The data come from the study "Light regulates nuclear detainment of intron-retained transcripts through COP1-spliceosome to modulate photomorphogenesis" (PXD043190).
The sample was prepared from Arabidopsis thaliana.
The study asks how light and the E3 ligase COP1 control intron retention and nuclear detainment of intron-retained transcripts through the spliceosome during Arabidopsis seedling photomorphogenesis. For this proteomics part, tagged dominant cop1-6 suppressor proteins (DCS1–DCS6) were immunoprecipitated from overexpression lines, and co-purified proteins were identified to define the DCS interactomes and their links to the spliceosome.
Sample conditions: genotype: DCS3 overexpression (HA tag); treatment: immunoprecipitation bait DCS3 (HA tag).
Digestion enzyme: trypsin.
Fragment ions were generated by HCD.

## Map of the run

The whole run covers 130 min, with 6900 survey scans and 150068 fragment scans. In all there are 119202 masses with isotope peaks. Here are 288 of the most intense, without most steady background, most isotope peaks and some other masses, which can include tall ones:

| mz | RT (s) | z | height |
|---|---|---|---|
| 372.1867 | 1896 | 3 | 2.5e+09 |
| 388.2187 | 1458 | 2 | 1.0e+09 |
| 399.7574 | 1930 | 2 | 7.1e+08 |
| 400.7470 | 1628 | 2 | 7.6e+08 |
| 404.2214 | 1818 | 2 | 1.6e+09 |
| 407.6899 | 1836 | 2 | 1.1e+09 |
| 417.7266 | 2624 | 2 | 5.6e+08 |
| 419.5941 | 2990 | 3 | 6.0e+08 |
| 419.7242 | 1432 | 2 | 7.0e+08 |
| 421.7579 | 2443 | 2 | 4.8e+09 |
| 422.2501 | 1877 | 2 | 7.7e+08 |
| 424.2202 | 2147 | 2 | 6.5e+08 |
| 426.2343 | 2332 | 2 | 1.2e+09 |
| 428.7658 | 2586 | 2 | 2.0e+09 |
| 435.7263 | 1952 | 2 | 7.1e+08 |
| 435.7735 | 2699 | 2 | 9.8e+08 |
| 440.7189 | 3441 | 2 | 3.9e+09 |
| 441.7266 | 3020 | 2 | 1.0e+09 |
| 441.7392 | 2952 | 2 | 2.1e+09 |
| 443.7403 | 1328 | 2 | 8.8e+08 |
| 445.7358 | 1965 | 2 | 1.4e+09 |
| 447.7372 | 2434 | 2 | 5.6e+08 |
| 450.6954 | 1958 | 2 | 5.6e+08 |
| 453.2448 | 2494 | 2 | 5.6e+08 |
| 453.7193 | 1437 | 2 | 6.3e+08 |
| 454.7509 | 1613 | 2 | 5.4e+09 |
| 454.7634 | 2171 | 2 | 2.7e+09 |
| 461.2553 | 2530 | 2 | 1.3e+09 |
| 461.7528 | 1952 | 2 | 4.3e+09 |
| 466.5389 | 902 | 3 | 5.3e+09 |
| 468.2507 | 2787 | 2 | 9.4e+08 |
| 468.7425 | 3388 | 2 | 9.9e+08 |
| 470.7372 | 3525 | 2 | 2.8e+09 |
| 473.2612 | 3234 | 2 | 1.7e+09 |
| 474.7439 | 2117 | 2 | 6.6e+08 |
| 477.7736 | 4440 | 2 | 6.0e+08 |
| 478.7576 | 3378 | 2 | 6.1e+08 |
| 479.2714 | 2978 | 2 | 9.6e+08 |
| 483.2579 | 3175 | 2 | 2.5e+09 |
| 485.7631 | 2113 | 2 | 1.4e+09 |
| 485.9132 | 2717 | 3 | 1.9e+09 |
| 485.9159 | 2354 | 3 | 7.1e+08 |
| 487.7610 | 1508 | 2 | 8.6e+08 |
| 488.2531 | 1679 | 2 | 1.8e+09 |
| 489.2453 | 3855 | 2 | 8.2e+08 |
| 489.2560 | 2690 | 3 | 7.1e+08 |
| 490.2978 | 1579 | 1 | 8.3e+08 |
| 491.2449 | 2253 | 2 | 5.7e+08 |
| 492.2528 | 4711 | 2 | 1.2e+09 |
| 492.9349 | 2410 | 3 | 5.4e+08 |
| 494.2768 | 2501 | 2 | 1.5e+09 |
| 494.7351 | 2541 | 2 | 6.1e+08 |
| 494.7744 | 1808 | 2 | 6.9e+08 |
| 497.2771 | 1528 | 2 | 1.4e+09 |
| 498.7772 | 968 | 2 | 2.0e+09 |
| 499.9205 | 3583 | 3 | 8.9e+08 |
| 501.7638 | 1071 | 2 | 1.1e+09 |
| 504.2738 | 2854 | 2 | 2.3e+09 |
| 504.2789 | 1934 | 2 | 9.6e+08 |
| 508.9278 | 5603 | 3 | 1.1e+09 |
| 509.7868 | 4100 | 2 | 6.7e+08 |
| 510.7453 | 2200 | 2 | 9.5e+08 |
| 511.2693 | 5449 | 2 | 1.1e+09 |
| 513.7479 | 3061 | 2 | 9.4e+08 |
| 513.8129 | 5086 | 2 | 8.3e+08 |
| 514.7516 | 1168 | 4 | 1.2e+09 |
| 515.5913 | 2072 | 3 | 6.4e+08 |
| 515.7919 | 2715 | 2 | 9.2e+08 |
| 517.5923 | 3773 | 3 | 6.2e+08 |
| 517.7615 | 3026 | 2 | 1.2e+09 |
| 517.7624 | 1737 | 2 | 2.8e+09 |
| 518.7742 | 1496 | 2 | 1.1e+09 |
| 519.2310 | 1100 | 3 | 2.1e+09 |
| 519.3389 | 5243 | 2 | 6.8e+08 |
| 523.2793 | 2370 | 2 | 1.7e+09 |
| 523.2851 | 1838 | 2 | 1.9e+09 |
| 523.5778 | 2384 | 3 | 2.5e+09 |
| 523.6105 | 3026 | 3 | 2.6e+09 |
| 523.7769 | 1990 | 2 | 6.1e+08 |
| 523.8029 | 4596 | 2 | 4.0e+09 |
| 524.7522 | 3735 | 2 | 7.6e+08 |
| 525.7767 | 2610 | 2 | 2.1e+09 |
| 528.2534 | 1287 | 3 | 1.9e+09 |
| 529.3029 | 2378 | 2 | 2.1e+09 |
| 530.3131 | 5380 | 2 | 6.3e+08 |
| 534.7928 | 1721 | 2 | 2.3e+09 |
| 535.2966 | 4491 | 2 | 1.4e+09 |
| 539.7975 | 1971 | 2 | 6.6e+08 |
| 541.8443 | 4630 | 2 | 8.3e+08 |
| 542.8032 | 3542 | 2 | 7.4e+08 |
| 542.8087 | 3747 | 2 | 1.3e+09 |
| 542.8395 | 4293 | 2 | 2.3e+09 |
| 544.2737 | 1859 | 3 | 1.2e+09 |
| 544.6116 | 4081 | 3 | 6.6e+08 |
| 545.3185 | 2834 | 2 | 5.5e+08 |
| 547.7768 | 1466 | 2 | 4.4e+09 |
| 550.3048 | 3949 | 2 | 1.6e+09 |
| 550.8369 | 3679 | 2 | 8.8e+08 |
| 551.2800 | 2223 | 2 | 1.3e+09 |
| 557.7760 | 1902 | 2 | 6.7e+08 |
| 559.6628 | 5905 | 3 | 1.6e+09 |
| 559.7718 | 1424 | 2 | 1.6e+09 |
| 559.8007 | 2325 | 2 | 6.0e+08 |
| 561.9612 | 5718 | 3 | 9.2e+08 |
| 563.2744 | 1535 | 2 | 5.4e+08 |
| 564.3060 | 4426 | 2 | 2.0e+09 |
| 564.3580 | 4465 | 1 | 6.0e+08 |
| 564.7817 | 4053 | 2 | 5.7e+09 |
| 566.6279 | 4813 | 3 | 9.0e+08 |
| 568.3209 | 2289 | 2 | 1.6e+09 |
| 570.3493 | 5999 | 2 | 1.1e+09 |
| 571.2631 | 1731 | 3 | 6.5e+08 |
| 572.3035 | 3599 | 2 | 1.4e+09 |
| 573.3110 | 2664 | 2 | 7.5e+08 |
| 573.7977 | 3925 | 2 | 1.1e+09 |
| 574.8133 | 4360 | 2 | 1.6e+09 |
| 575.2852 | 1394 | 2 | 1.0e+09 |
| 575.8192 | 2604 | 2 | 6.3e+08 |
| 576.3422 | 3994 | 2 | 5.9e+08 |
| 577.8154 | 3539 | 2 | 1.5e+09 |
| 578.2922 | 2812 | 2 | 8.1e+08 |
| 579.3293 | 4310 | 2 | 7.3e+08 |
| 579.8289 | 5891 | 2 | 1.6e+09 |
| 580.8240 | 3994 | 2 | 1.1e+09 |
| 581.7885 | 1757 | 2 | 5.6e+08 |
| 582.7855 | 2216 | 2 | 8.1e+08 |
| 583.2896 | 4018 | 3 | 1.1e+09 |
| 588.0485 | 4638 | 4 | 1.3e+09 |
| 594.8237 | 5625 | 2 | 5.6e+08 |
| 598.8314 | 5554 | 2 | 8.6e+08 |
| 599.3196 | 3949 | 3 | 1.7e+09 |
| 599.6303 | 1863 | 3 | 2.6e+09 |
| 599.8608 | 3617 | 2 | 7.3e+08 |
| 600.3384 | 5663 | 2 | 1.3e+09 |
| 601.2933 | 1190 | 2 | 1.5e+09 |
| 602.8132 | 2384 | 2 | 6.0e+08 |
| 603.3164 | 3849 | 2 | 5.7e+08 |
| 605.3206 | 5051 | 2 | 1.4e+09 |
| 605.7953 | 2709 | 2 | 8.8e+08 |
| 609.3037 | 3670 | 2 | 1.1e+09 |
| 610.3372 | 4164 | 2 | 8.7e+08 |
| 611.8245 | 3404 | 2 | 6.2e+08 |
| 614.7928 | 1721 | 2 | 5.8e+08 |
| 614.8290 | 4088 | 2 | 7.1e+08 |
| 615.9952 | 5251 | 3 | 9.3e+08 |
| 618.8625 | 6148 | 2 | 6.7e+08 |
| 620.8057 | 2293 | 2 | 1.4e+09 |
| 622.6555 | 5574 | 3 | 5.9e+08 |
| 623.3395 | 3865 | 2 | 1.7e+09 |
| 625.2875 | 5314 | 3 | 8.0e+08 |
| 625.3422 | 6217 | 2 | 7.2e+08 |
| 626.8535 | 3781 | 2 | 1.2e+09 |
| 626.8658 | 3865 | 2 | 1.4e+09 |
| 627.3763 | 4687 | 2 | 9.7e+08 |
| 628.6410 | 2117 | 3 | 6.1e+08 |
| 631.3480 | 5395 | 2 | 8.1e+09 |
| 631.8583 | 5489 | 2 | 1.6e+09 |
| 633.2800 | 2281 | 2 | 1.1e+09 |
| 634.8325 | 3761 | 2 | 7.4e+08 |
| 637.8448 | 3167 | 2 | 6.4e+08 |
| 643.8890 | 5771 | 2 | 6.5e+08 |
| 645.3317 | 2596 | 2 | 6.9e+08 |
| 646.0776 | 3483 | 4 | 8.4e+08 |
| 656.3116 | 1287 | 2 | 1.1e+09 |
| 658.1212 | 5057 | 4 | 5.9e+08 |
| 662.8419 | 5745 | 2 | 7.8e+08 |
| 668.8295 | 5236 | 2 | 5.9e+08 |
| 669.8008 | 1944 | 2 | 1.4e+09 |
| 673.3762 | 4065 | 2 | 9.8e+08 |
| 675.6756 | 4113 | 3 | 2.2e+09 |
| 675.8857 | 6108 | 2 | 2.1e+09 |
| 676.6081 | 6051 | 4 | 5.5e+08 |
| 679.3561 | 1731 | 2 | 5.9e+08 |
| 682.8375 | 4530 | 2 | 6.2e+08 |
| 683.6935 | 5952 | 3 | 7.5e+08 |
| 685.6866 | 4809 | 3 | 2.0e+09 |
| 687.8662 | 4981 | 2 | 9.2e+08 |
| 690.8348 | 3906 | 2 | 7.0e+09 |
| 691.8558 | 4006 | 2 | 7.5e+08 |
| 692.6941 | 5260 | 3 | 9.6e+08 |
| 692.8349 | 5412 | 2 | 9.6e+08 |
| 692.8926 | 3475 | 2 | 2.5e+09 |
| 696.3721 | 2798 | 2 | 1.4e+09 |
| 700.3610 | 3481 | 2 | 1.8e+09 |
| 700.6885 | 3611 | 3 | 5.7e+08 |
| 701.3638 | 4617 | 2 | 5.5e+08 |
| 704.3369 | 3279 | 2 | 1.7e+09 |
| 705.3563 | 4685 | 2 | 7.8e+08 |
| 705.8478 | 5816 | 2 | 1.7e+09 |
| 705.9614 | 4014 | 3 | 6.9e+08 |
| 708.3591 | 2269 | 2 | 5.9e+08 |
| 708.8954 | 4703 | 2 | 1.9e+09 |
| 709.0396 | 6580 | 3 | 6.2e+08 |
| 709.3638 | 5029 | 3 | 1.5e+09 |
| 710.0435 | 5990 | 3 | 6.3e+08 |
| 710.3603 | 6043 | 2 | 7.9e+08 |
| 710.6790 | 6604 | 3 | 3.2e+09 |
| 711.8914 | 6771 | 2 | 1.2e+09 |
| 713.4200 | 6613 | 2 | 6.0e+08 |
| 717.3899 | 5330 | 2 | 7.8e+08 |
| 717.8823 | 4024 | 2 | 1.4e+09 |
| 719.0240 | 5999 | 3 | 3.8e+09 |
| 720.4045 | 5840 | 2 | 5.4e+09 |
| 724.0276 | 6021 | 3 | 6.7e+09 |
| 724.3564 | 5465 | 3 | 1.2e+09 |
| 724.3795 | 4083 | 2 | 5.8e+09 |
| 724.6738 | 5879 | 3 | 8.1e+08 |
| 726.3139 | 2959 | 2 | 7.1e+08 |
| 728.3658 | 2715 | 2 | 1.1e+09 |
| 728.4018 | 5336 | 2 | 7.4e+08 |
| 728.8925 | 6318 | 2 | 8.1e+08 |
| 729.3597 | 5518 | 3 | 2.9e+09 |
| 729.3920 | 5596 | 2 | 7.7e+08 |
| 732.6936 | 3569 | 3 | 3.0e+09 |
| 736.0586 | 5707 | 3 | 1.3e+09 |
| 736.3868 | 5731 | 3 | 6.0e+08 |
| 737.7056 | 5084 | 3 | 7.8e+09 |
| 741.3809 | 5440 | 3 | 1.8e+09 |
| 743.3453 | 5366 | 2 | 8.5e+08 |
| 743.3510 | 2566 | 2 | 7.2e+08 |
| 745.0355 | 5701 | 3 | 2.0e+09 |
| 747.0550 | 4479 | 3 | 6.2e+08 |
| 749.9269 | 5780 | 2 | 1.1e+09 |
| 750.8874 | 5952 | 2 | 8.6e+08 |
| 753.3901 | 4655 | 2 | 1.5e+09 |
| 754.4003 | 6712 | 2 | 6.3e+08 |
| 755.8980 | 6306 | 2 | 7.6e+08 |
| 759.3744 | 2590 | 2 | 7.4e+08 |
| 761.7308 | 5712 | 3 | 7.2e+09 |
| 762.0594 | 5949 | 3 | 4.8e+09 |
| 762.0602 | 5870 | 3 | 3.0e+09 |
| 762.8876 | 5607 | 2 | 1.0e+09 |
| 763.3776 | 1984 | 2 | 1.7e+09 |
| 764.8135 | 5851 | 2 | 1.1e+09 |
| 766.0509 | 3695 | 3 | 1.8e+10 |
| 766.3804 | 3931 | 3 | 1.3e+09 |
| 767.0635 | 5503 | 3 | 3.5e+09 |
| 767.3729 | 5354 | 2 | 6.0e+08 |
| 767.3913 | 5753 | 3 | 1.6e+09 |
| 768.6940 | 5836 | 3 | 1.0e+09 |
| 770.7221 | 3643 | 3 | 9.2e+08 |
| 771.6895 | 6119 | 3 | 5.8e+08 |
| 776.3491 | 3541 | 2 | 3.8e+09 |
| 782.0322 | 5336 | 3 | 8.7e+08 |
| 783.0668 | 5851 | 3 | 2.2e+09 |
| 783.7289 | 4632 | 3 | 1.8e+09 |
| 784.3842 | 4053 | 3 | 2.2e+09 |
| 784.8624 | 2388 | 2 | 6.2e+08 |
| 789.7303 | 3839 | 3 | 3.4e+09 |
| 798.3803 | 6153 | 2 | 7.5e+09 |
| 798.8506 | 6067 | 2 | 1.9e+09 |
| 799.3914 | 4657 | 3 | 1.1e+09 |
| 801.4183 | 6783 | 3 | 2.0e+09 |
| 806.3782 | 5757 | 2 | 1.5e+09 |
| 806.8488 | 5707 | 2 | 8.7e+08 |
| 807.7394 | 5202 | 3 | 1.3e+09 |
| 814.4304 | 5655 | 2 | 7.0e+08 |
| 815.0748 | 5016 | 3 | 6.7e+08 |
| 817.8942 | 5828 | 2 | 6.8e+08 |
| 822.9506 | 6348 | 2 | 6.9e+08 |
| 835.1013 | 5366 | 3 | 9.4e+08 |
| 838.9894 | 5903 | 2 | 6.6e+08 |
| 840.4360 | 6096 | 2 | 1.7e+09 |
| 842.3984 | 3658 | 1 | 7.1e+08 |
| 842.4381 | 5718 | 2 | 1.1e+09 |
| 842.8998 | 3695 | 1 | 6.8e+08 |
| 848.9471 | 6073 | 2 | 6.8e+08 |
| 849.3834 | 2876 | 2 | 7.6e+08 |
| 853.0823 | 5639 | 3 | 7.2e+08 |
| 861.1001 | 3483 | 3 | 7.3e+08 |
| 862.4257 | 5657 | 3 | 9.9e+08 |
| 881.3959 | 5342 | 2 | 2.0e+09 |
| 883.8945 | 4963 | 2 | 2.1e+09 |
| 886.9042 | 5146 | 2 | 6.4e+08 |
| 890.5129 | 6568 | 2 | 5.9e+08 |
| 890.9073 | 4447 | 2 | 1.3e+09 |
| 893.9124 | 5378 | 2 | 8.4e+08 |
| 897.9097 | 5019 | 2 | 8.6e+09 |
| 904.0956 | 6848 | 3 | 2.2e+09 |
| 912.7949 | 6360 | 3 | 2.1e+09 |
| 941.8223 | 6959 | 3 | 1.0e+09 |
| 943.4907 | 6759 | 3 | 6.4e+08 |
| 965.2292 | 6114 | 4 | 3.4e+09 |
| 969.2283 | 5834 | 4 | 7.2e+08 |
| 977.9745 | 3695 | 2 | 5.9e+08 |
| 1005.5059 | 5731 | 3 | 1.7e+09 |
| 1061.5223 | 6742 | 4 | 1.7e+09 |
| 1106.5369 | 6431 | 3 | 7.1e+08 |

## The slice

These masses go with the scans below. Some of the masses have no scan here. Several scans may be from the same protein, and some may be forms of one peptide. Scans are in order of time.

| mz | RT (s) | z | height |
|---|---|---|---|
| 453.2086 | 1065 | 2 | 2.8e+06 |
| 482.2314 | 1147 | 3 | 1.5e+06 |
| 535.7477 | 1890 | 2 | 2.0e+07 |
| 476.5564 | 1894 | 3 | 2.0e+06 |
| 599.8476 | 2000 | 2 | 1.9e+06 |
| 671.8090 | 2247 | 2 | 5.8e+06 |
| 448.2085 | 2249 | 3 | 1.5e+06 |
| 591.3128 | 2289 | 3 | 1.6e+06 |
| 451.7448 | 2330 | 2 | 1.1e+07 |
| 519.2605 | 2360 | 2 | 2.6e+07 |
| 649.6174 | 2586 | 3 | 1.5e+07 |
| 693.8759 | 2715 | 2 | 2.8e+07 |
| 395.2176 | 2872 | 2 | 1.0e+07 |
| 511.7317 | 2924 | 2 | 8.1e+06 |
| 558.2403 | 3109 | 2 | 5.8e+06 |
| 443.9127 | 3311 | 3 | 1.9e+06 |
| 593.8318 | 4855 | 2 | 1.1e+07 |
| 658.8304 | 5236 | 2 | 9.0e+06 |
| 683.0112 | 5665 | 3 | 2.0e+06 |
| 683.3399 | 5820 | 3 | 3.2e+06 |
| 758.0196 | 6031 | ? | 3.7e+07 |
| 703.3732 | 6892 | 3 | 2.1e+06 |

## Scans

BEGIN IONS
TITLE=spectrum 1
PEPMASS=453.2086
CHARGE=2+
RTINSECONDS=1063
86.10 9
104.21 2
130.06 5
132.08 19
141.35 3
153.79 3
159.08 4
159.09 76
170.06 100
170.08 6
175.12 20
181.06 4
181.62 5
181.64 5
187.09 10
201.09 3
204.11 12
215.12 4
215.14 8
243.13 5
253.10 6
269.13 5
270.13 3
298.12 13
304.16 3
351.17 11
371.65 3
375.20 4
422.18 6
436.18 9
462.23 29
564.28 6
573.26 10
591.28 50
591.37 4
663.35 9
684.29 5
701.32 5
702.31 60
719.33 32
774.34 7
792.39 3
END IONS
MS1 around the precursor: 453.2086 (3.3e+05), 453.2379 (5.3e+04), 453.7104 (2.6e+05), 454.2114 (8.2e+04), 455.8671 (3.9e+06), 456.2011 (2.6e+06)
Possible peptides:
1. WQESAER (prob. 99%)
Source protein: Uncharacterized protein (At5g28740, A0A178ULT4)
Interpreted peaks:
int SA	159.08
immonium W	159.09
y1	175.12
int AE	201.09
b2-NH3	298.12
y2	304.16
y6-H2O++	351.17
y3	375.20
y4	462.23
y5-H2O	573.26
y5	591.28
y6-H2O	701.32
y6-NH3	702.31
y6	719.33

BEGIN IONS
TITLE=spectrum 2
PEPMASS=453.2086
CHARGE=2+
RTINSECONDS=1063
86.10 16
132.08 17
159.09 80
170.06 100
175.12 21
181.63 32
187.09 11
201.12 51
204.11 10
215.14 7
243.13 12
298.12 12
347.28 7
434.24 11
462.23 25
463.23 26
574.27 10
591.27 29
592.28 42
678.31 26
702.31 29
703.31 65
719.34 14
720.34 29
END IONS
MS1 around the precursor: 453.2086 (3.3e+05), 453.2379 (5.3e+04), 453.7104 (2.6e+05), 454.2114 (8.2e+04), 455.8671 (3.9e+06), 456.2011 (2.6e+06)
The same precursor as scan 1 and at about the same time. Recurring here: scan 1's y1, y4, y5 and y6.
Possible peptides:
1. WQESAER (prob. 98%)
Source protein: Uncharacterized protein (At5g28740, A0A178ULT4)
Interpreted peaks:
immonium W	159.09
y1	175.12
b2-NH3	298.12
y4	462.23
y5	591.27
y6-NH3	702.31
y6	719.34

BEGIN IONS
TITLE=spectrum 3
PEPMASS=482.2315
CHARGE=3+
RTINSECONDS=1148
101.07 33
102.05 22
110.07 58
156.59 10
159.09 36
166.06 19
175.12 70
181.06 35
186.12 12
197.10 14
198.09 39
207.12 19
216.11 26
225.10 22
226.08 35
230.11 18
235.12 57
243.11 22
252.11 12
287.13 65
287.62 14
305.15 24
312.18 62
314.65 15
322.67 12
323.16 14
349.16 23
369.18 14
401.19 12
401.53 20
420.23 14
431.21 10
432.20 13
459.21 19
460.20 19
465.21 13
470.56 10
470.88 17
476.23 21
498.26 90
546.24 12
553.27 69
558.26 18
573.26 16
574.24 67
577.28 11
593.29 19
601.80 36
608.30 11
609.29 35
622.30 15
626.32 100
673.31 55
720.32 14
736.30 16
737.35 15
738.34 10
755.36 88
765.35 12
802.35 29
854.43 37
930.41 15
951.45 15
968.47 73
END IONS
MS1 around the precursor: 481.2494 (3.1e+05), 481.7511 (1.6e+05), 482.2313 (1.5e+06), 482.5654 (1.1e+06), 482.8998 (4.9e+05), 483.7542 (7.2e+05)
Possible peptides:
1. QNPHNVEQWHR (prob. 99%)
Source protein: Uncharacterized protein (At5g28740, A0A178ULT4)
Interpreted peaks:
a1	101.07
immonium E	102.05
immonium H	110.07
y2++	156.59
immonium W	159.09
y1	175.12
int PH-CO	207.12
b2-H2O	225.10
b2-NH3	226.08
b4-H2O++	230.11
int PH	235.12
b2	243.11
int HN	252.11
b5-H2O++	287.13
b5-NH3++	287.62
y4-NH3++	305.15
y2	312.18
int NPH	349.16
y5-H2O++	369.18
b7-H2O++	401.19
y9+++	401.53
b4-H2O	459.21
b4-NH3	460.20
b8-H2O++	465.21
p-H2O+++	476.23
y3	498.26
y8++	553.27
b9-H2O++	558.26
b5-H2O	573.26
b5-NH3	574.24
int PHNVE	577.28
y9-NH3++	593.29
y9++	601.80
y4-H2O	608.30
y4-NH3	609.29
y4	626.32
b6-NH3	673.31
y5-H2O	737.35
y5-NH3	738.34
y5	755.36
b7-NH3	802.35
y6	854.43
b8-NH3	930.41
y7-NH3	951.45
y7	968.47

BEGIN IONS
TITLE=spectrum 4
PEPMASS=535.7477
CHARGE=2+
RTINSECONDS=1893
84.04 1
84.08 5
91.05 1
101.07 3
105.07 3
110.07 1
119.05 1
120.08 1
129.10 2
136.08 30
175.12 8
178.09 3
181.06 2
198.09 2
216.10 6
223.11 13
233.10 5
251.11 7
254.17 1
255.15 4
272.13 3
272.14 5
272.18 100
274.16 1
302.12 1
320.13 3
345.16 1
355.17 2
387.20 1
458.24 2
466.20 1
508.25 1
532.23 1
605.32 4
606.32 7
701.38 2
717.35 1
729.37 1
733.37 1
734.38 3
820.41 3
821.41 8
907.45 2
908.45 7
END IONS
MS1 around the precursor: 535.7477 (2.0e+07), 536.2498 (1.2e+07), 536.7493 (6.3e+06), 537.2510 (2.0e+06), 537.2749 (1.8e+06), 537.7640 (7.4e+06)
Possible peptides:
1. YSSQFADPR (prob. 99%)
Source protein: Uncharacterized protein (At5g28740, A0A178ULT4)
Interpreted peaks:
immonium Q-NH3	84.04
immonium Q	101.07
immonium F	120.08
immonium Y	136.08
y1	175.12
int SQ-H2O	198.09
int SQ	216.10
a2	223.11
b2-H2O	233.10
b2	251.11
y2-H2O	254.17
y2-NH3	255.15
y2	272.18
b3-H2O	320.13
y3	387.20
y4	458.24
b4	466.20
y5	605.32
y6	733.37
y7	820.41
y8	907.45

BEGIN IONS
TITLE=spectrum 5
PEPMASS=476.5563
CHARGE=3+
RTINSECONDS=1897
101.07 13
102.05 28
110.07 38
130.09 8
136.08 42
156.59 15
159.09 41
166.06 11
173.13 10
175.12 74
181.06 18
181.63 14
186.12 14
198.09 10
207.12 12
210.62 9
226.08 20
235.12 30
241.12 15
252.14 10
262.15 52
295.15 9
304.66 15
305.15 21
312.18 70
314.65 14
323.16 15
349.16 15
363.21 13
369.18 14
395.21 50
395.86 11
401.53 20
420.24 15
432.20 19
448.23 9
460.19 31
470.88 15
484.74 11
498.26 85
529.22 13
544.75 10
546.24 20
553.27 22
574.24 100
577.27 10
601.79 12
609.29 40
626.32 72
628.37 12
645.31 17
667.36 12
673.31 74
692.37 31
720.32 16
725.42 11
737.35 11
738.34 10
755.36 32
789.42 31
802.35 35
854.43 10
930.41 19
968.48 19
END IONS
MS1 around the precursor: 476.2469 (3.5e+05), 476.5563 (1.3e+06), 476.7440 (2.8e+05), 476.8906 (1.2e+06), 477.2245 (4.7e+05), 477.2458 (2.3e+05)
Compared with scan 3, the neutral mass is about 17.03 Da lighter. Shared peaks include scan 3's y3, y4, y5, y6, y7, y8++, y9++ and y9+++. Moved by the same mass: scan 3's b2 to 226.08.
Possible peptides:
1. [Gln->pyro-Glu]-QNPHNVEQWHR (prob. 99%)
Source protein: Uncharacterized protein (At5g28740, A0A178ULT4)
Interpreted peaks:
immonium Q	101.07
immonium E	102.05
immonium H	110.07
y2++	156.59
immonium W	159.09
y1	175.12
a2	198.09
int PH-CO	207.12
b2	226.08
int PH	235.12
y3-NH3++	241.12
y2-NH3	295.15
y4-NH3++	305.15
y2	312.18
int NPH	349.16
y5-H2O++	369.18
y9+++	401.53
a4	432.20
int PHNV	448.23
b4	460.19
p-NH3+++	470.88
y7++	484.74
y3	498.26
y8-NH3++	544.75
a5	546.24
y8++	553.27
b5	574.24
int PHNVE	577.27
y9++	601.79
y4-NH3	609.29
y4	626.32
a6	645.31
b6	673.31
y5-H2O	737.35
y5	755.36
b7	802.35
y6	854.43
b8	930.41
y7	968.48

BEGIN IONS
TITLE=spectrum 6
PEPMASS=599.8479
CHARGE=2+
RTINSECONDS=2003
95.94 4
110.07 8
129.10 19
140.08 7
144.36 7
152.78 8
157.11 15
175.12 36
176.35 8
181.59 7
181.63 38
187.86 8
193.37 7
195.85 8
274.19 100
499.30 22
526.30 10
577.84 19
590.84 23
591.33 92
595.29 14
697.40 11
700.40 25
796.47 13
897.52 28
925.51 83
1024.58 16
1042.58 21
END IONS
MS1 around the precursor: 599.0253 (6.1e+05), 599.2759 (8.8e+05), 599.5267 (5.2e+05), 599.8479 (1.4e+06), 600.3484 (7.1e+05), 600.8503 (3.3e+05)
Possible peptides:
1. RATAVPTVEVR (prob. 99%)
Source protein: Uncharacterized protein (At5g28740, A0A178ULT4)
Interpreted peaks:
y1-H2O	157.11
y1	175.12
y2	274.19
b5	499.30
p-H2O++	590.84
p-NH3++	591.33
b7	697.40
y6	700.40
b8	796.47
a9	897.52
b9	925.51
b10	1024.58
y10	1042.58

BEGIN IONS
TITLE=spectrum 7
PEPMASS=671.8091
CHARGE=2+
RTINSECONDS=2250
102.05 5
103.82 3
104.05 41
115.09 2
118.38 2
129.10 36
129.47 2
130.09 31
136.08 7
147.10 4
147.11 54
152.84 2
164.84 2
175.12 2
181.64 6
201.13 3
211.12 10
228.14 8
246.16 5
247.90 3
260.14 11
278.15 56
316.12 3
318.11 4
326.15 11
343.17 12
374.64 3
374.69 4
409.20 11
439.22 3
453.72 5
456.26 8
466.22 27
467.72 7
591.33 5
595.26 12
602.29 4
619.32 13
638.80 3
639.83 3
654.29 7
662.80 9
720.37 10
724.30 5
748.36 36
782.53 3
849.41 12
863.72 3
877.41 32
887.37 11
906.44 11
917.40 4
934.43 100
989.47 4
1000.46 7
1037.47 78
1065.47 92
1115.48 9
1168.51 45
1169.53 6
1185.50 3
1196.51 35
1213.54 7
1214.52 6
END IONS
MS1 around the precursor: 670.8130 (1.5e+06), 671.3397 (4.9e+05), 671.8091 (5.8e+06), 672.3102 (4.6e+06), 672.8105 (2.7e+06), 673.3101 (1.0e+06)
Possible peptides:
1. ARDIYEEGMMK (prob. 99%)
Source protein: Uncharacterized protein (At5g28740, A0A178ULT4)
Interpreted peaks:
immonium E	102.05
immonium M	104.05
y1-H2O	129.10
y1-NH3	130.09
immonium Y	136.08
y1	147.11
b2-NH3	211.12
b2	228.14
y2-H2O	260.14
y2	278.15
int EEG	316.12
int EGM	318.11
b3-NH3	326.15
b3	343.17
b6++	374.69
y3	409.20
b4	456.26
y4	466.22
b8++	467.72
a5	591.33
y5	595.26
b5	619.32
p-H2O++	662.80
a6	720.37
y6	724.30
b6	748.36
a7	849.41
b7	877.41
y7	887.37
a8	906.44
b8-NH3	917.40
b8	934.43
y8	1000.46
a9	1037.47
b9	1065.47
y9	1115.48
a10	1168.51
b10	1196.51

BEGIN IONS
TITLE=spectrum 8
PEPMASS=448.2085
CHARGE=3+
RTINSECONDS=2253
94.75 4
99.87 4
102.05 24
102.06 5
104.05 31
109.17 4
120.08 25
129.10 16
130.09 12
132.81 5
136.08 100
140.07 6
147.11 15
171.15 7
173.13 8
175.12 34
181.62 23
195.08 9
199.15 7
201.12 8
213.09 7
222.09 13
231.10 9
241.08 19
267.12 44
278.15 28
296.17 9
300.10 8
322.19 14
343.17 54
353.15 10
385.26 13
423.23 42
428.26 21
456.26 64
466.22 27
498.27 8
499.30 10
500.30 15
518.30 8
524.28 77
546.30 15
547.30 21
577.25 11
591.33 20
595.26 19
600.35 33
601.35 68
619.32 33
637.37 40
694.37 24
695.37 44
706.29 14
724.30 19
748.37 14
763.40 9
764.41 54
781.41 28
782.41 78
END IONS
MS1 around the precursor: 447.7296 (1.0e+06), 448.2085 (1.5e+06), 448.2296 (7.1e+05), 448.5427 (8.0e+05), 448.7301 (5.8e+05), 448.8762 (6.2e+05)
The same neutral mass as scan 7, at another charge and at about the same time. Shared peaks include that scan's b4, b5, b6, y1, y2, y4, y5 and y6.
Possible peptides:
1. ARDIYEEGMMK (prob. 99%)
Source protein: Uncharacterized protein (At5g28740, A0A178ULT4)
Interpreted peaks:
immonium E	102.05
immonium M	104.05
y1-H2O	129.10
y1-NH3	130.09
immonium Y	136.08
y1	147.11
y2	278.15
b3	343.17
a4	428.26
b4	456.26
y4	466.22
y5-H2O	577.25
a5	591.33
y5	595.26
b5	619.32
y6-H2O	706.29
y6	724.30
b6	748.37

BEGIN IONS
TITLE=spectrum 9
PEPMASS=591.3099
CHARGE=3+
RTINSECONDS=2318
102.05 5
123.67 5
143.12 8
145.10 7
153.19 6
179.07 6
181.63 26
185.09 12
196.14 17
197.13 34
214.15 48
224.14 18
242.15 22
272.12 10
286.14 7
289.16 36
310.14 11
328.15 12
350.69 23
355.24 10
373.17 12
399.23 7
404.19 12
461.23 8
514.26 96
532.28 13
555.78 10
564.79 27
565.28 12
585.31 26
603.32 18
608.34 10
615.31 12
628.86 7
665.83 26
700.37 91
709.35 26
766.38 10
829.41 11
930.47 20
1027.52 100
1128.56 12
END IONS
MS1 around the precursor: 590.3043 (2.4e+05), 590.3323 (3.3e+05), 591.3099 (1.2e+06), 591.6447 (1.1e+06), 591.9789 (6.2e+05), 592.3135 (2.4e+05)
Possible peptides:
1. QLLSTTTPTEPAKDGGR (prob. 99%)
Source protein: Uncharacterized protein (At5g28740, A0A178ULT4)
Interpreted peaks:
immonium E	102.05
a2	214.15
b2-H2O	224.14
b2	242.15
y3	289.16
int PTE-H2O	310.14
int PTE	328.15
y7++	350.69
b3	355.24
y4	404.19
y10++	514.26
y5	532.28
y11-H2O++	555.78
y11++	564.79
p-H2O+++	585.31
y6	603.32
y12++	615.31
y13++	665.83
y7	700.37
y14++	709.35
y8	829.41
y9	930.47
y10	1027.52
y11	1128.56

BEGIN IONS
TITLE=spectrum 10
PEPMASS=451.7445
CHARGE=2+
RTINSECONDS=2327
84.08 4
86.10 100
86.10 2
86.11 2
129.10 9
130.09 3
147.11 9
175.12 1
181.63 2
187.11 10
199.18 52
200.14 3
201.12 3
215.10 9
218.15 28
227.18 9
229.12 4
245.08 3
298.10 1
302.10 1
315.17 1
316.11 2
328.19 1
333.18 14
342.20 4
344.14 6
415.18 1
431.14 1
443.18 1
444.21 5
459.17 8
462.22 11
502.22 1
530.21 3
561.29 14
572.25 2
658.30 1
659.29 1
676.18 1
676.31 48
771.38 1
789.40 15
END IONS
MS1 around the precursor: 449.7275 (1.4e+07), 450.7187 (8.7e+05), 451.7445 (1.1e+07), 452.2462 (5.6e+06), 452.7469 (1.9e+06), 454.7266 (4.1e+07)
Possible peptides:
1. LLDVEDAK (prob. 99%)
Source protein: Uncharacterized protein (At5g28740, A0A178ULT4)
Interpreted peaks:
immonium K-NH3	84.08
immonium L/I	86.10
y1-H2O	129.10
y1-NH3	130.09
y1	147.11
int DV-CO	187.11
a2	199.18
y2-H2O	200.14
y2-NH3	201.12
int DV	215.10
y2	218.15
b2	227.18
int LD	229.12
int ED	245.08
int EDA-H2O	298.10
y3-H2O	315.17
int EDA	316.11
int LDV	328.19
y3	333.18
b3	342.20
int DVE	344.14
int VEDA	415.18
y4-H2O	444.21
int DVED	459.17
y4	462.22
y5	561.29
y6-H2O	658.30
y6-NH3	659.29
y6	676.31
y7-H2O	771.38
y7	789.40

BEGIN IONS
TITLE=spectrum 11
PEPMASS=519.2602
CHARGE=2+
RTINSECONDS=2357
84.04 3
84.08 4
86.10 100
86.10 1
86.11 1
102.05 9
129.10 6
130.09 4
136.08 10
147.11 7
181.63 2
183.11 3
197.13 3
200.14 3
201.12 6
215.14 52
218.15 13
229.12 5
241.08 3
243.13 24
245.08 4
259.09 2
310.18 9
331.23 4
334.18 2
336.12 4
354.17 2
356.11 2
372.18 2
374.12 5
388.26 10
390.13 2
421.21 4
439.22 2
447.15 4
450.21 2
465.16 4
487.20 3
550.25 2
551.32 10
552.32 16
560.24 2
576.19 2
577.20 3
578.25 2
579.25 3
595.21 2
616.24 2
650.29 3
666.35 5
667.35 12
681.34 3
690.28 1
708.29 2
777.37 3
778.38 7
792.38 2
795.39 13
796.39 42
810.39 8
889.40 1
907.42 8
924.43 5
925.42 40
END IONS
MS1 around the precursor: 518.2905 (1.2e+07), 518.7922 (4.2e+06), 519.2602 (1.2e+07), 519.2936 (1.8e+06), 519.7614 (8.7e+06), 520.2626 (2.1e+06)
Possible peptides:
1. LEEDYGLAK (prob. 99%)
Source protein: Uncharacterized protein (At5g28740, A0A178ULT4)
Interpreted peaks:
immonium E-H2O	84.04
immonium K-NH3	84.08
immonium L/I	86.10
immonium E	102.05
y1-H2O	129.10
y1-NH3	130.09
immonium Y	136.08
y1	147.11
y2-H2O	200.14
y2-NH3	201.12
a2	215.14
y2	218.15
int EE-H2O	241.08
b2	243.13
int ED	245.08
int EE	259.09
y3	331.23
int YGL	334.18
int DYG	336.12
b3-H2O	354.17
int EED-H2O	356.11
b3	372.18
int EED	374.12
y4	388.26
int EDYG	465.16
b4	487.20
y5	551.32
y6	666.35
y7-H2O	777.37
y7	795.39
y8	924.43

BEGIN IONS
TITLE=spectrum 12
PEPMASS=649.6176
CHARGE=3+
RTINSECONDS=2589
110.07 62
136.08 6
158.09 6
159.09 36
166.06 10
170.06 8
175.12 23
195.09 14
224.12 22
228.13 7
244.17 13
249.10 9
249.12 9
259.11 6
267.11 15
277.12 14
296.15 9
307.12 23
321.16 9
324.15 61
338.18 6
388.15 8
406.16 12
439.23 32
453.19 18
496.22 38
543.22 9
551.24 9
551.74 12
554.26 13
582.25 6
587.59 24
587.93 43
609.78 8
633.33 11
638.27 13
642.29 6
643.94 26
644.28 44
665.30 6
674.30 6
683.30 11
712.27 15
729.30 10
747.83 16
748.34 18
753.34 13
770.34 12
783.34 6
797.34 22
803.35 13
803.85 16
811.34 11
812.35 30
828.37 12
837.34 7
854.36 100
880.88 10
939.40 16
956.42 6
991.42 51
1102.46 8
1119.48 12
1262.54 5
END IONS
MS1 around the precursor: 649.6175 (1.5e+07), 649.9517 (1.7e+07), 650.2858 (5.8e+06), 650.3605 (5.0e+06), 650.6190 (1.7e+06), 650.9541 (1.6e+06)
Possible peptides:
1. WHEFEVQHGNEDTYR (prob. 99%)
Source protein: Uncharacterized protein (At5g28740, A0A178ULT4)
Interpreted peaks:
immonium H	110.07
immonium Y	136.08
y1-NH3	158.09
immonium W	159.09
y1	175.12
int HG	195.09
int VQ	228.13
int HE-H2O	249.10
int EF-CO	249.12
int EF-H2O	259.11
int HE	267.11
int EF	277.12
a2	296.15
y2-NH3	321.16
b2	324.15
y2	338.18
int EFE-H2O	388.15
int EFE	406.16
y3	439.23
b3	453.19
y8++	496.22
int HEFE	543.22
y9-H2O++	551.24
y9-NH3++	551.74
y4	554.26
b4-H2O	582.25
y14+++	587.59
y14+++ iso1	587.93
y10++	609.78
p-NH3+++	643.94
p-NH3+++ iso1	644.28
y11++	674.30
y5	683.30
b5	729.30
y12++	747.83
y12++ iso1	748.34
y6	797.34
y13-H2O++	803.35
y13-H2O++ iso1	803.85
y13++	812.35
b6	828.37
y7-NH3	837.34
y7	854.36
y14++	880.88
b7-NH3	939.40
b7	956.42
y8	991.42
y9-NH3	1102.46
y9	1119.48

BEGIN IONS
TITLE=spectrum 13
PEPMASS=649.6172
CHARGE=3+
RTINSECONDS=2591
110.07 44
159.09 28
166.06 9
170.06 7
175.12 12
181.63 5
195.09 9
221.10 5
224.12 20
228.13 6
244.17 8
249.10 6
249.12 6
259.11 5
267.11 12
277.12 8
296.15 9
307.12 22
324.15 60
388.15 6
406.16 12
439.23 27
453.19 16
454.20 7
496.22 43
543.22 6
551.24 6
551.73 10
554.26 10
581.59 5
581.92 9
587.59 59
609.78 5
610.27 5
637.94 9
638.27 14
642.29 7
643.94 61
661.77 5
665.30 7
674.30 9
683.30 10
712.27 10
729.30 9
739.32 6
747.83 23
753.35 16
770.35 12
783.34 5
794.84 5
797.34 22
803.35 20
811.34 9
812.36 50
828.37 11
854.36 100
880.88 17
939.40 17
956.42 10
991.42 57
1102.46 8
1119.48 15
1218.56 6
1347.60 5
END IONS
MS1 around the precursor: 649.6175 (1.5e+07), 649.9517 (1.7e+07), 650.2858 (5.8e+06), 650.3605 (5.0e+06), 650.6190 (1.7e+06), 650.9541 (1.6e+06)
Same precursor as scan 12 and at about the same time. The peaks in common include scan 12's y8++, y9, y10++, y11++, y12++, y13++, y14++ and y14+++.
Possible peptides:
1. WHEFEVQHGNEDTYR (prob. 99%)
Source protein: Uncharacterized protein (At5g28740, A0A178ULT4)
Interpreted peaks:
immonium H	110.07
immonium W	159.09
y1	175.12
int HG	195.09
int VQ	228.13
int HE-H2O	249.10
int EF-CO	249.12
int EF-H2O	259.11
int HE	267.11
int EF	277.12
a2	296.15
b2	324.15
int EFE-H2O	388.15
int EFE	406.16
y3	439.23
b3	453.19
y8++	496.22
int HEFE	543.22
y9-H2O++	551.24
y9-NH3++	551.73
y4	554.26
y14+++	587.59
y10++	609.78
p-NH3+++	643.94
y5-H2O	665.30
y11++	674.30
y5	683.30
b5	729.30
y12-NH3++	739.32
y12++	747.83
y6	797.34
y13-H2O++	803.35
y13++	812.36
b6	828.37
y7	854.36
y14++	880.88
b7-NH3	939.40
b7	956.42
y8	991.42
y9-NH3	1102.46
y9	1119.48
y10	1218.56
y11	1347.60

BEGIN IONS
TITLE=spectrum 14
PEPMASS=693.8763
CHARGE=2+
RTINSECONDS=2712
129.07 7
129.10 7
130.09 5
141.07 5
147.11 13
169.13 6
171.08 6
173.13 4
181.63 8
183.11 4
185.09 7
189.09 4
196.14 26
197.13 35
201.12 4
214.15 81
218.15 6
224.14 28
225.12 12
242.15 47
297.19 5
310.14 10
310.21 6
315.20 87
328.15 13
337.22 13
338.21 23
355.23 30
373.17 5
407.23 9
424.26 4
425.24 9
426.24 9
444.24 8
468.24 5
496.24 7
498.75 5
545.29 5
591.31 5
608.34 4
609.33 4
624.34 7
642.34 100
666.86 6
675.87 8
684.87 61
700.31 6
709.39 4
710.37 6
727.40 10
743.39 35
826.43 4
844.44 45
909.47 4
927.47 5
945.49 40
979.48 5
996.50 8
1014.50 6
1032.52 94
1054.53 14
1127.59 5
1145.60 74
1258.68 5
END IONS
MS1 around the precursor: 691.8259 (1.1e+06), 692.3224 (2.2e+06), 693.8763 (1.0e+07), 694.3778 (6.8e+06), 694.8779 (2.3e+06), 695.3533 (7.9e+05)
Compared with scan 9, the neutral mass is about 385.17 Da lighter. Shared peaks include scan 9's b2 and b3. Moved by the same mass: scan 9's y5 to 147.11 (y1 here), y6 to 218.15 (y2 here), y7 to 315.20 (y3 here), y8 to 444.24 (y4 here), y9 to 545.29 (y5 here).
Possible peptides:
1. QLLSTTTPTEPAK (prob. 99%)
Source protein: Uncharacterized protein (At5g28740, A0A178ULT4)
Interpreted peaks:
y1-H2O	129.10
y1-NH3	130.09
y1	147.11
int ST-H2O	171.08
int ST	189.09
y2-NH3	201.12
a2	214.15
y2	218.15
b2-H2O	224.14
b2-NH3	225.12
b2	242.15
y3-H2O	297.19
int PTE-H2O	310.14
y3	315.20
int PTE	328.15
b3-H2O	337.22
b3-NH3	338.21
b3	355.23
b4-H2O	424.26
b4-NH3	425.24
y4-H2O	426.24
y4	444.24
int PTEPA	496.24
y5	545.29
y6-H2O	624.34
y6	642.34
p-H2O++	684.87
b7-H2O	727.40
y7	743.39
y8-H2O	826.43
y8	844.44
y9-H2O	927.47
y9	945.49
y10-H2O	1014.50
y10	1032.52
b10-H2O	1054.53
y11-H2O	1127.59
y11	1145.60
y12	1258.68

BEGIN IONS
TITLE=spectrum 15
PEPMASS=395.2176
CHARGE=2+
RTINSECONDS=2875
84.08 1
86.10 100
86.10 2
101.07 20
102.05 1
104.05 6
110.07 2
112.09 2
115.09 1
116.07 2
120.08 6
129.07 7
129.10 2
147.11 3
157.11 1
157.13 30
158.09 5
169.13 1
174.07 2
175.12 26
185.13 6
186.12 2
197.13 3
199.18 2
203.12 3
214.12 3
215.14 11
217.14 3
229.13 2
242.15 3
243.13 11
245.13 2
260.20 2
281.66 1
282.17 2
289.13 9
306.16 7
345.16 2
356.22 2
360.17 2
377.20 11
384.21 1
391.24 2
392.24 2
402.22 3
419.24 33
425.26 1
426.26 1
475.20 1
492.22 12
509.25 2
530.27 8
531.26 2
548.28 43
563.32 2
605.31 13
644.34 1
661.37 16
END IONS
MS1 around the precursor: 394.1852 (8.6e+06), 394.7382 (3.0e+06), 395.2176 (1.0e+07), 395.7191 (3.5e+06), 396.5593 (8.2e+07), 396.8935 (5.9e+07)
Possible peptides:
1. GALELMR (prob. 90%)
Source protein: Uncharacterized protein (At5g28740, A0A178ULT4)
Interpreted peaks:
immonium L/I	86.10
a2	101.07
immonium E	102.05
immonium M	104.05
immonium R-NH3	112.09
b2	129.07
y1-H2O	157.11
int AL-CO	157.13
y1-NH3	158.09
y1	175.12
int AL	185.13
int LE-CO	215.14
int LM-CO	217.14
b3	242.15
int LE	243.13
int LM	245.13
y2-NH3	289.13
y2	306.16
int LEL	356.22
y3-NH3	402.22
y3	419.24
y4-H2O	530.27
y4-NH3	531.26
y4	548.28
y5-NH3	644.34
y5	661.37

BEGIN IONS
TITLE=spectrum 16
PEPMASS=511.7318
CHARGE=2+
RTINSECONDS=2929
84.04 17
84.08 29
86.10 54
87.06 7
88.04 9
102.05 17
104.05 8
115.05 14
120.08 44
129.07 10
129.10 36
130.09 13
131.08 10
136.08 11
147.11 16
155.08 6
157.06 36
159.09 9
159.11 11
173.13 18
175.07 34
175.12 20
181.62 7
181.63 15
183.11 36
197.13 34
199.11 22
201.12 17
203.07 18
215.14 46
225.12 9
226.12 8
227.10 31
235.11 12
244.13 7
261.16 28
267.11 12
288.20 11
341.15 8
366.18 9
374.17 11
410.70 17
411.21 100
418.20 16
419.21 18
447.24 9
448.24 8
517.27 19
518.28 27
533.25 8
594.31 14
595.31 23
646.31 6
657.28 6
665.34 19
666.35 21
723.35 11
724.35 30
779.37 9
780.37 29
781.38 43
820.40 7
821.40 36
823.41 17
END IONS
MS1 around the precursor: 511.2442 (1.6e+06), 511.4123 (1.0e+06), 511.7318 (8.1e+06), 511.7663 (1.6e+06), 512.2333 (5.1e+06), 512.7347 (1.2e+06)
Possible peptides:
1. SDPEFWNK (prob. 99%)
Source protein: Uncharacterized protein (At5g28740, A0A178ULT4)
Interpreted peaks:
immonium E-H2O	84.04
immonium K-NH3	84.08
immonium N	87.06
immonium D	88.04
immonium E	102.05
immonium F	120.08
y1-H2O	129.10
y1-NH3	130.09
y1	147.11
immonium W	159.09
a2	175.07
b2	203.07
y2-NH3	244.13
y2	261.16
y6++	410.70
y3	447.24
y4	594.31
y5	723.35
y6	820.40

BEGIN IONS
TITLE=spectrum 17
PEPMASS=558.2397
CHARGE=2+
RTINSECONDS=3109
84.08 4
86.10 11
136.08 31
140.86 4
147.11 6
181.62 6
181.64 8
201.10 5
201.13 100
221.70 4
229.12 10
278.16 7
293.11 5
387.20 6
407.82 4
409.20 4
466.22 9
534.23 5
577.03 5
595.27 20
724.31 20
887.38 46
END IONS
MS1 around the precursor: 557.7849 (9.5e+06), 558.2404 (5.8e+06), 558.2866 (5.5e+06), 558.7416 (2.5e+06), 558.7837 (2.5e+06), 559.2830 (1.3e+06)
Against scan 7, the neutral mass is about 227.14 Da lighter. Recurring here: scan 7's y1, y2, y3, y4, y5, y6 and y7. Shifted by that mass: that scan's b4 to 229.12 (b2 here).
Possible peptides:
1. DIYEEGMMK (prob. 99%)
Source protein: Uncharacterized protein (At5g28740, A0A178ULT4)
Interpreted peaks:
immonium K-NH3	84.08
immonium L/I	86.10
immonium Y	136.08
y1	147.11
a2	201.13
b2	229.12
y2	278.16
y3	409.20
y4	466.22
y5	595.27
y6	724.31
y7	887.38

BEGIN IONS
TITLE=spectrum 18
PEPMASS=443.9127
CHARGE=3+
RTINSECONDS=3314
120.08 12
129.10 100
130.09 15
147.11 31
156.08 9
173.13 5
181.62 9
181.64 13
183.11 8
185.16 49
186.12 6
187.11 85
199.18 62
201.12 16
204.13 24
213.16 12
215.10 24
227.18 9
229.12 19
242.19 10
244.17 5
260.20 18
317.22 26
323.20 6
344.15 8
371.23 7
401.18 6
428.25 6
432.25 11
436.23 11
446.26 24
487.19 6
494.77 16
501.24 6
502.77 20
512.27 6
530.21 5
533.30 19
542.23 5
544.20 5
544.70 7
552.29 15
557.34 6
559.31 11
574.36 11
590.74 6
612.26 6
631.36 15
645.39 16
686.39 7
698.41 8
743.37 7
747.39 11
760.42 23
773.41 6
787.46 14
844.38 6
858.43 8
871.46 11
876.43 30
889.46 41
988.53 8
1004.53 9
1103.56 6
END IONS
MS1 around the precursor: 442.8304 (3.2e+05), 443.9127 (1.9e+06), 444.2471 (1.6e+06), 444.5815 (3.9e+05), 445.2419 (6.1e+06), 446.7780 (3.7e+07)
Against scan 10, the neutral mass is about 427.24 Da heavier. The peaks in common include that scan's b2 and y1. Moved by the same mass: scan 10's y2 to 645.39 (y6 here), y3 to 760.42 (y7 here), y4 to 889.46 (y8 here), y5 to 988.53 (y9 here), y6 to 1103.56 (y10 here).
Possible peptides:
1. LLDVEDAKGELK (prob. 99%)
Source protein: Uncharacterized protein (At5g28740, A0A178ULT4)
Interpreted peaks:
y1-H2O	129.10
y1-NH3	130.09
y1	147.11
a2	199.18
b2	227.18
y2-H2O	242.19
y2	260.20
y6++	323.20
int DVE	344.15
y3-H2O	371.23
y4-H2O	428.25
y8-H2O++	436.23
y4	446.26
y9++	494.77
y10++	552.29
y5-NH3	557.34
y5	574.36
y6	645.39
y7	760.42
y8-H2O	871.46
y8	889.46
y9	988.53
y10	1103.56

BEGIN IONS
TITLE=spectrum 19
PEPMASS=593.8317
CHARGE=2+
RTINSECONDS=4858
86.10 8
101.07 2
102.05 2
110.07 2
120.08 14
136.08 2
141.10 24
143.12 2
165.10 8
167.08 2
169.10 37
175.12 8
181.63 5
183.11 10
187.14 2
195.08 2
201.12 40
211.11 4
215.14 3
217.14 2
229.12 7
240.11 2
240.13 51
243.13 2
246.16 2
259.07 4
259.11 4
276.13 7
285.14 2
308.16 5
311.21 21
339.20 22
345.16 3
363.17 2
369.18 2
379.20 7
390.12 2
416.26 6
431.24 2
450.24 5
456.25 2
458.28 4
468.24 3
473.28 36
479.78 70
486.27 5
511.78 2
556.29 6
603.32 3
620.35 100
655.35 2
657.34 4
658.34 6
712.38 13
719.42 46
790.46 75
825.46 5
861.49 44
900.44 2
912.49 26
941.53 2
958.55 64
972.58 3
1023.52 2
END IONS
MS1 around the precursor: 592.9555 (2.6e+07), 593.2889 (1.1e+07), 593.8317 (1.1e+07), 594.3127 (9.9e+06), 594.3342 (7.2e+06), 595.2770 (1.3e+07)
Possible peptides:
1. EVPAAVFGGLAR (prob. 99%)
Source protein: Uncharacterized protein (At5g28740, A0A178ULT4)
Interpreted peaks:
immonium L/I	86.10
a1	102.05
immonium F	120.08
int PA-CO	141.10
int PA	169.10
y1	175.12
a2	201.12
b2-H2O	211.11
b2	229.12
int PAA	240.13
y2	246.16
b3-H2O	308.16
int VPAA	339.20
b4-H2O	379.20
y4	416.26
b5-H2O	450.24
y5-NH3	456.25
b5	468.24
y5	473.28
y10++	479.78
int PAAVF	486.27
y6-NH3	603.32
y6	620.35
y7	719.42
y8	790.46
y9	861.49
y10	958.55

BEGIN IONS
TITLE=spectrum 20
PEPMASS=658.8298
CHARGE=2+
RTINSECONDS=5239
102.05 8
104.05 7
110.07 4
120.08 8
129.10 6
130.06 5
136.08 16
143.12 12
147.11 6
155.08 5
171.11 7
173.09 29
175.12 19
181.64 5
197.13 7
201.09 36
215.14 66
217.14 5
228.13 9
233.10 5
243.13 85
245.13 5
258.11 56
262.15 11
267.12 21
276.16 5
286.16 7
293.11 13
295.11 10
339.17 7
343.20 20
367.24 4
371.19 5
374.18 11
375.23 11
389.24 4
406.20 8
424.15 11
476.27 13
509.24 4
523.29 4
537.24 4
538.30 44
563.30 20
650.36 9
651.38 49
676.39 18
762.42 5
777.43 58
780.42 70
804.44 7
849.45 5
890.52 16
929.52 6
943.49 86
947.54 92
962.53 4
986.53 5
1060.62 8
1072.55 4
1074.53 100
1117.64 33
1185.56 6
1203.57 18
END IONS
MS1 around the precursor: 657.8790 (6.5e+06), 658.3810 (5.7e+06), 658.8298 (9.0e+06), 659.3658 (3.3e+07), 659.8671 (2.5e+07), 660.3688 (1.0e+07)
Possible peptides:
1. LEMYEIYISR (prob. 99%)
Source protein: Uncharacterized protein (At5g28740, A0A178ULT4)
Interpreted peaks:
immonium E	102.05
immonium M	104.05
immonium Y	136.08
y1	175.12
a2	215.14
b2	243.13
y2-NH3	245.13
y2	262.15
int MY-CO	267.12
int YE	293.11
int MY	295.11
b3	374.18
y3	375.23
int YEI	406.20
int EMY	424.15
a4	509.24
b4	537.24
y4	538.30
y5	651.38
y6-H2O	762.42
y6	780.42
y7	943.49
y8	1074.53
y9-H2O	1185.56
y9	1203.57
Likely interfering peptide: AEGLGLTLSSLEK (2+), giving y1 147.11, b2 201.09, b3 258.11, y2 276.16, b4 371.19, y3 389.24, y4 476.27, y5 563.30, y6 676.39, y7 777.43, y8 890.52, y9 947.54, y10 1060.62, y11 1117.64

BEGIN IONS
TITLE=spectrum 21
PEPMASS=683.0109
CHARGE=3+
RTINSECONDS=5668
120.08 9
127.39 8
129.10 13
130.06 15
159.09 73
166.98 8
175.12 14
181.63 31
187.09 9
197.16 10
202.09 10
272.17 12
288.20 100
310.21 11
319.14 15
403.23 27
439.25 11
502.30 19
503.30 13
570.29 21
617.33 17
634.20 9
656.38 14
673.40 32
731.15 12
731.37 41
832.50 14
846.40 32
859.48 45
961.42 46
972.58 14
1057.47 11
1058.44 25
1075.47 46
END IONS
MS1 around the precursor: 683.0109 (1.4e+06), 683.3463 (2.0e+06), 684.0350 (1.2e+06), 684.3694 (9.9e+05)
Possible peptides:
1. KILNGFWLNDDNDVDLR (prob. 99%)
Source protein: Uncharacterized protein (At5g28740, A0A178ULT4)
Interpreted peaks:
immonium F	120.08
immonium W	159.09
y1	175.12
y2	288.20
int NGF	319.14
y3	403.23
y4	502.30
y5	617.33
b6-NH3	656.38
b6	673.40
y6	731.37
y7	846.40
b7	859.48
y8	961.42
b8	972.58
y9-H2O	1057.47
y9-NH3	1058.44
y9	1075.47

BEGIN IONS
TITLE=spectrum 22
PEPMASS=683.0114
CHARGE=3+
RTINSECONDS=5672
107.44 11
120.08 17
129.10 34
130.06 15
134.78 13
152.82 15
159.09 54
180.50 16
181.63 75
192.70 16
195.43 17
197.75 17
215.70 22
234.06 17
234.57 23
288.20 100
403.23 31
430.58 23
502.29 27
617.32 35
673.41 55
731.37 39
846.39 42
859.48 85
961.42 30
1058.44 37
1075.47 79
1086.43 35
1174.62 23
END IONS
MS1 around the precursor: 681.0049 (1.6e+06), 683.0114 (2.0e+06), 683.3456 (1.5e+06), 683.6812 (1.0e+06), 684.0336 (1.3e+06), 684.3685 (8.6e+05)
The same precursor as scan 21 and at about the same time. Shared peaks include that scan's y2, y3, y4, y5, y6, y7, y8 and y9.
Possible peptides:
1. KILNGFWLNDDNDVDLR (prob. 99%)
Source protein: Uncharacterized protein (At5g28740, A0A178ULT4)
Interpreted peaks:
immonium F	120.08
immonium W	159.09
y2	288.20
y3	403.23
y4	502.29
y5	617.32
b6	673.41
y6	731.37
y7	846.39
b7	859.48
y8	961.42
y9-NH3	1058.44
y9	1075.47

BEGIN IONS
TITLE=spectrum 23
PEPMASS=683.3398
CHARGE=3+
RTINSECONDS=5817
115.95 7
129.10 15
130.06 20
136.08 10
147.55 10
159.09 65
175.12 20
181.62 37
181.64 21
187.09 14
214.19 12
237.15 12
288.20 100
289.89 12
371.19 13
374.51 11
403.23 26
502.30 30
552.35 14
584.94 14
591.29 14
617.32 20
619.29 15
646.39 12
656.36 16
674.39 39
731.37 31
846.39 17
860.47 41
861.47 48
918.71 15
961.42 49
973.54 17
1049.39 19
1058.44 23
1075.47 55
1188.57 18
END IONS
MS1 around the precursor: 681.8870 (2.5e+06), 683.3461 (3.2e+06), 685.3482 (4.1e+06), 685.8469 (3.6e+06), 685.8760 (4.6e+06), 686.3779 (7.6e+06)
Against scan 22, the neutral mass is about 0.99 Da heavier. Shared peaks include scan 22's y2, y3, y4, y5, y6, y7, y8 and y9. Moved by the same mass: scan 22's b6 to 674.39, b7 to 860.47.
Possible peptides:
1. KILN[Deamidated]GFWLNDDNDVDLR (prob. 90%)
Source protein: Uncharacterized protein (At5g28740, A0A178ULT4)
Interpreted peaks:
immonium W	159.09
y1	175.12
a2	214.19
y2	288.20
y3	403.23
y4	502.30
y5	617.32
a6	646.39
b6	674.39
y6	731.37
y7	846.39
b7	860.47
y8	961.42
b8	973.54
y9-NH3	1058.44
y9	1075.47

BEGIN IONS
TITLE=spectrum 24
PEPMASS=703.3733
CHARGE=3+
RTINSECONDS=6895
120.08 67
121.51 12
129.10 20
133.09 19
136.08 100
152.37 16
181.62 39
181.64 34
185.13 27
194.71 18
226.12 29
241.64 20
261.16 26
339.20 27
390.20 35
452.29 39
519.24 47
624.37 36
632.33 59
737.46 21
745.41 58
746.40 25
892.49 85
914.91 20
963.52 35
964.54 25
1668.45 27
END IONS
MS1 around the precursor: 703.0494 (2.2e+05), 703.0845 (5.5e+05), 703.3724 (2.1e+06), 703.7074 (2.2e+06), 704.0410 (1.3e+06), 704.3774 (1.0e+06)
Possible peptides:
1. IATPQIIMNYAFLLEENK (prob. 99%)
Source protein: Uncharacterized protein (At5g28740, A0A178ULT4)
Interpreted peaks:
immonium F	120.08
y1-H2O	129.10
immonium Y	136.08
b2	185.13
int PQ	226.12
y2	261.16
int PQI	339.20
y3	390.20
int PQII	452.29
y4	519.24
b6	624.37
y5	632.33
b7	737.46
y6	745.41
y7	892.49
y8	963.52
b9-H2O	964.54

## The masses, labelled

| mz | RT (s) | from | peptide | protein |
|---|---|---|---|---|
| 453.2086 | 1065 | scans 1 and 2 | WQESAER | Uncharacterized protein (A0A178ULT4) |
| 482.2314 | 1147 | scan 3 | QNPHNVEQWHR | Uncharacterized protein (A0A178ULT4) |
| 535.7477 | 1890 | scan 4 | YSSQFADPR | Uncharacterized protein (A0A178ULT4) |
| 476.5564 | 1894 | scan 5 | [Gln->pyro-Glu]-QNPHNVEQWHR | Uncharacterized protein (A0A178ULT4) |
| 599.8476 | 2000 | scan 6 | RATAVPTVEVR | Uncharacterized protein (A0A178ULT4) |
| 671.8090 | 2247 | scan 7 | ARDIYEEGMMK | Uncharacterized protein (A0A178ULT4) |
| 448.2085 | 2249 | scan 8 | ARDIYEEGMMK | Uncharacterized protein (A0A178ULT4) |
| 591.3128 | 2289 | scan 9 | QLLSTTTPTEPAKDGGR | Uncharacterized protein (A0A178ULT4) |
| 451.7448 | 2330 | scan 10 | LLDVEDAK | Uncharacterized protein (A0A178ULT4) |
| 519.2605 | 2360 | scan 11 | LEEDYGLAK | Uncharacterized protein (A0A178ULT4) |
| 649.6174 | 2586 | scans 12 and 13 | WHEFEVQHGNEDTYR | Uncharacterized protein (A0A178ULT4) |
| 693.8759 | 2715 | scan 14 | QLLSTTTPTEPAK | Uncharacterized protein (A0A178ULT4) |
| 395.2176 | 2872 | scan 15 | GALELMR | Uncharacterized protein (A0A178ULT4) |
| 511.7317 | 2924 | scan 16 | SDPEFWNK | Uncharacterized protein (A0A178ULT4) |
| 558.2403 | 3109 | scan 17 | DIYEEGMMK | Uncharacterized protein (A0A178ULT4) |
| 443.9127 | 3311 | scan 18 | LLDVEDAKGELK | Uncharacterized protein (A0A178ULT4) |
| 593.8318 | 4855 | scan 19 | EVPAAVFGGLAR | Uncharacterized protein (A0A178ULT4) |
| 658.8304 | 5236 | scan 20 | LEMYEIYISR | Uncharacterized protein (A0A178ULT4) |
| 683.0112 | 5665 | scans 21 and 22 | KILNGFWLNDDNDVDLR | Uncharacterized protein (A0A178ULT4) |
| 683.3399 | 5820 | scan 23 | KILN[Deamidated]GFWLNDDNDVDLR | Uncharacterized protein (A0A178ULT4) |
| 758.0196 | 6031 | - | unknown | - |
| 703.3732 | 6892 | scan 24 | IATPQIIMNYAFLLEENK | Uncharacterized protein (A0A178ULT4) |

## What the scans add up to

- Scans 1, 2, 3, 4, 5, 6, 7, 8, 9, 10, 11, 12, 13, 14, 15, 16, 17, 18, 19, 20, 21, 22, 23 and 24: 18 peptides of Uncharacterized protein (At5g28740, A0A178ULT4). These scans cover residues 186-192, 268-278, 342-358, 380-390, 479-496, 546-563, 633-641, 660-669, 722-753, 783-794, 809-825 and 875-886 of its 917 residues.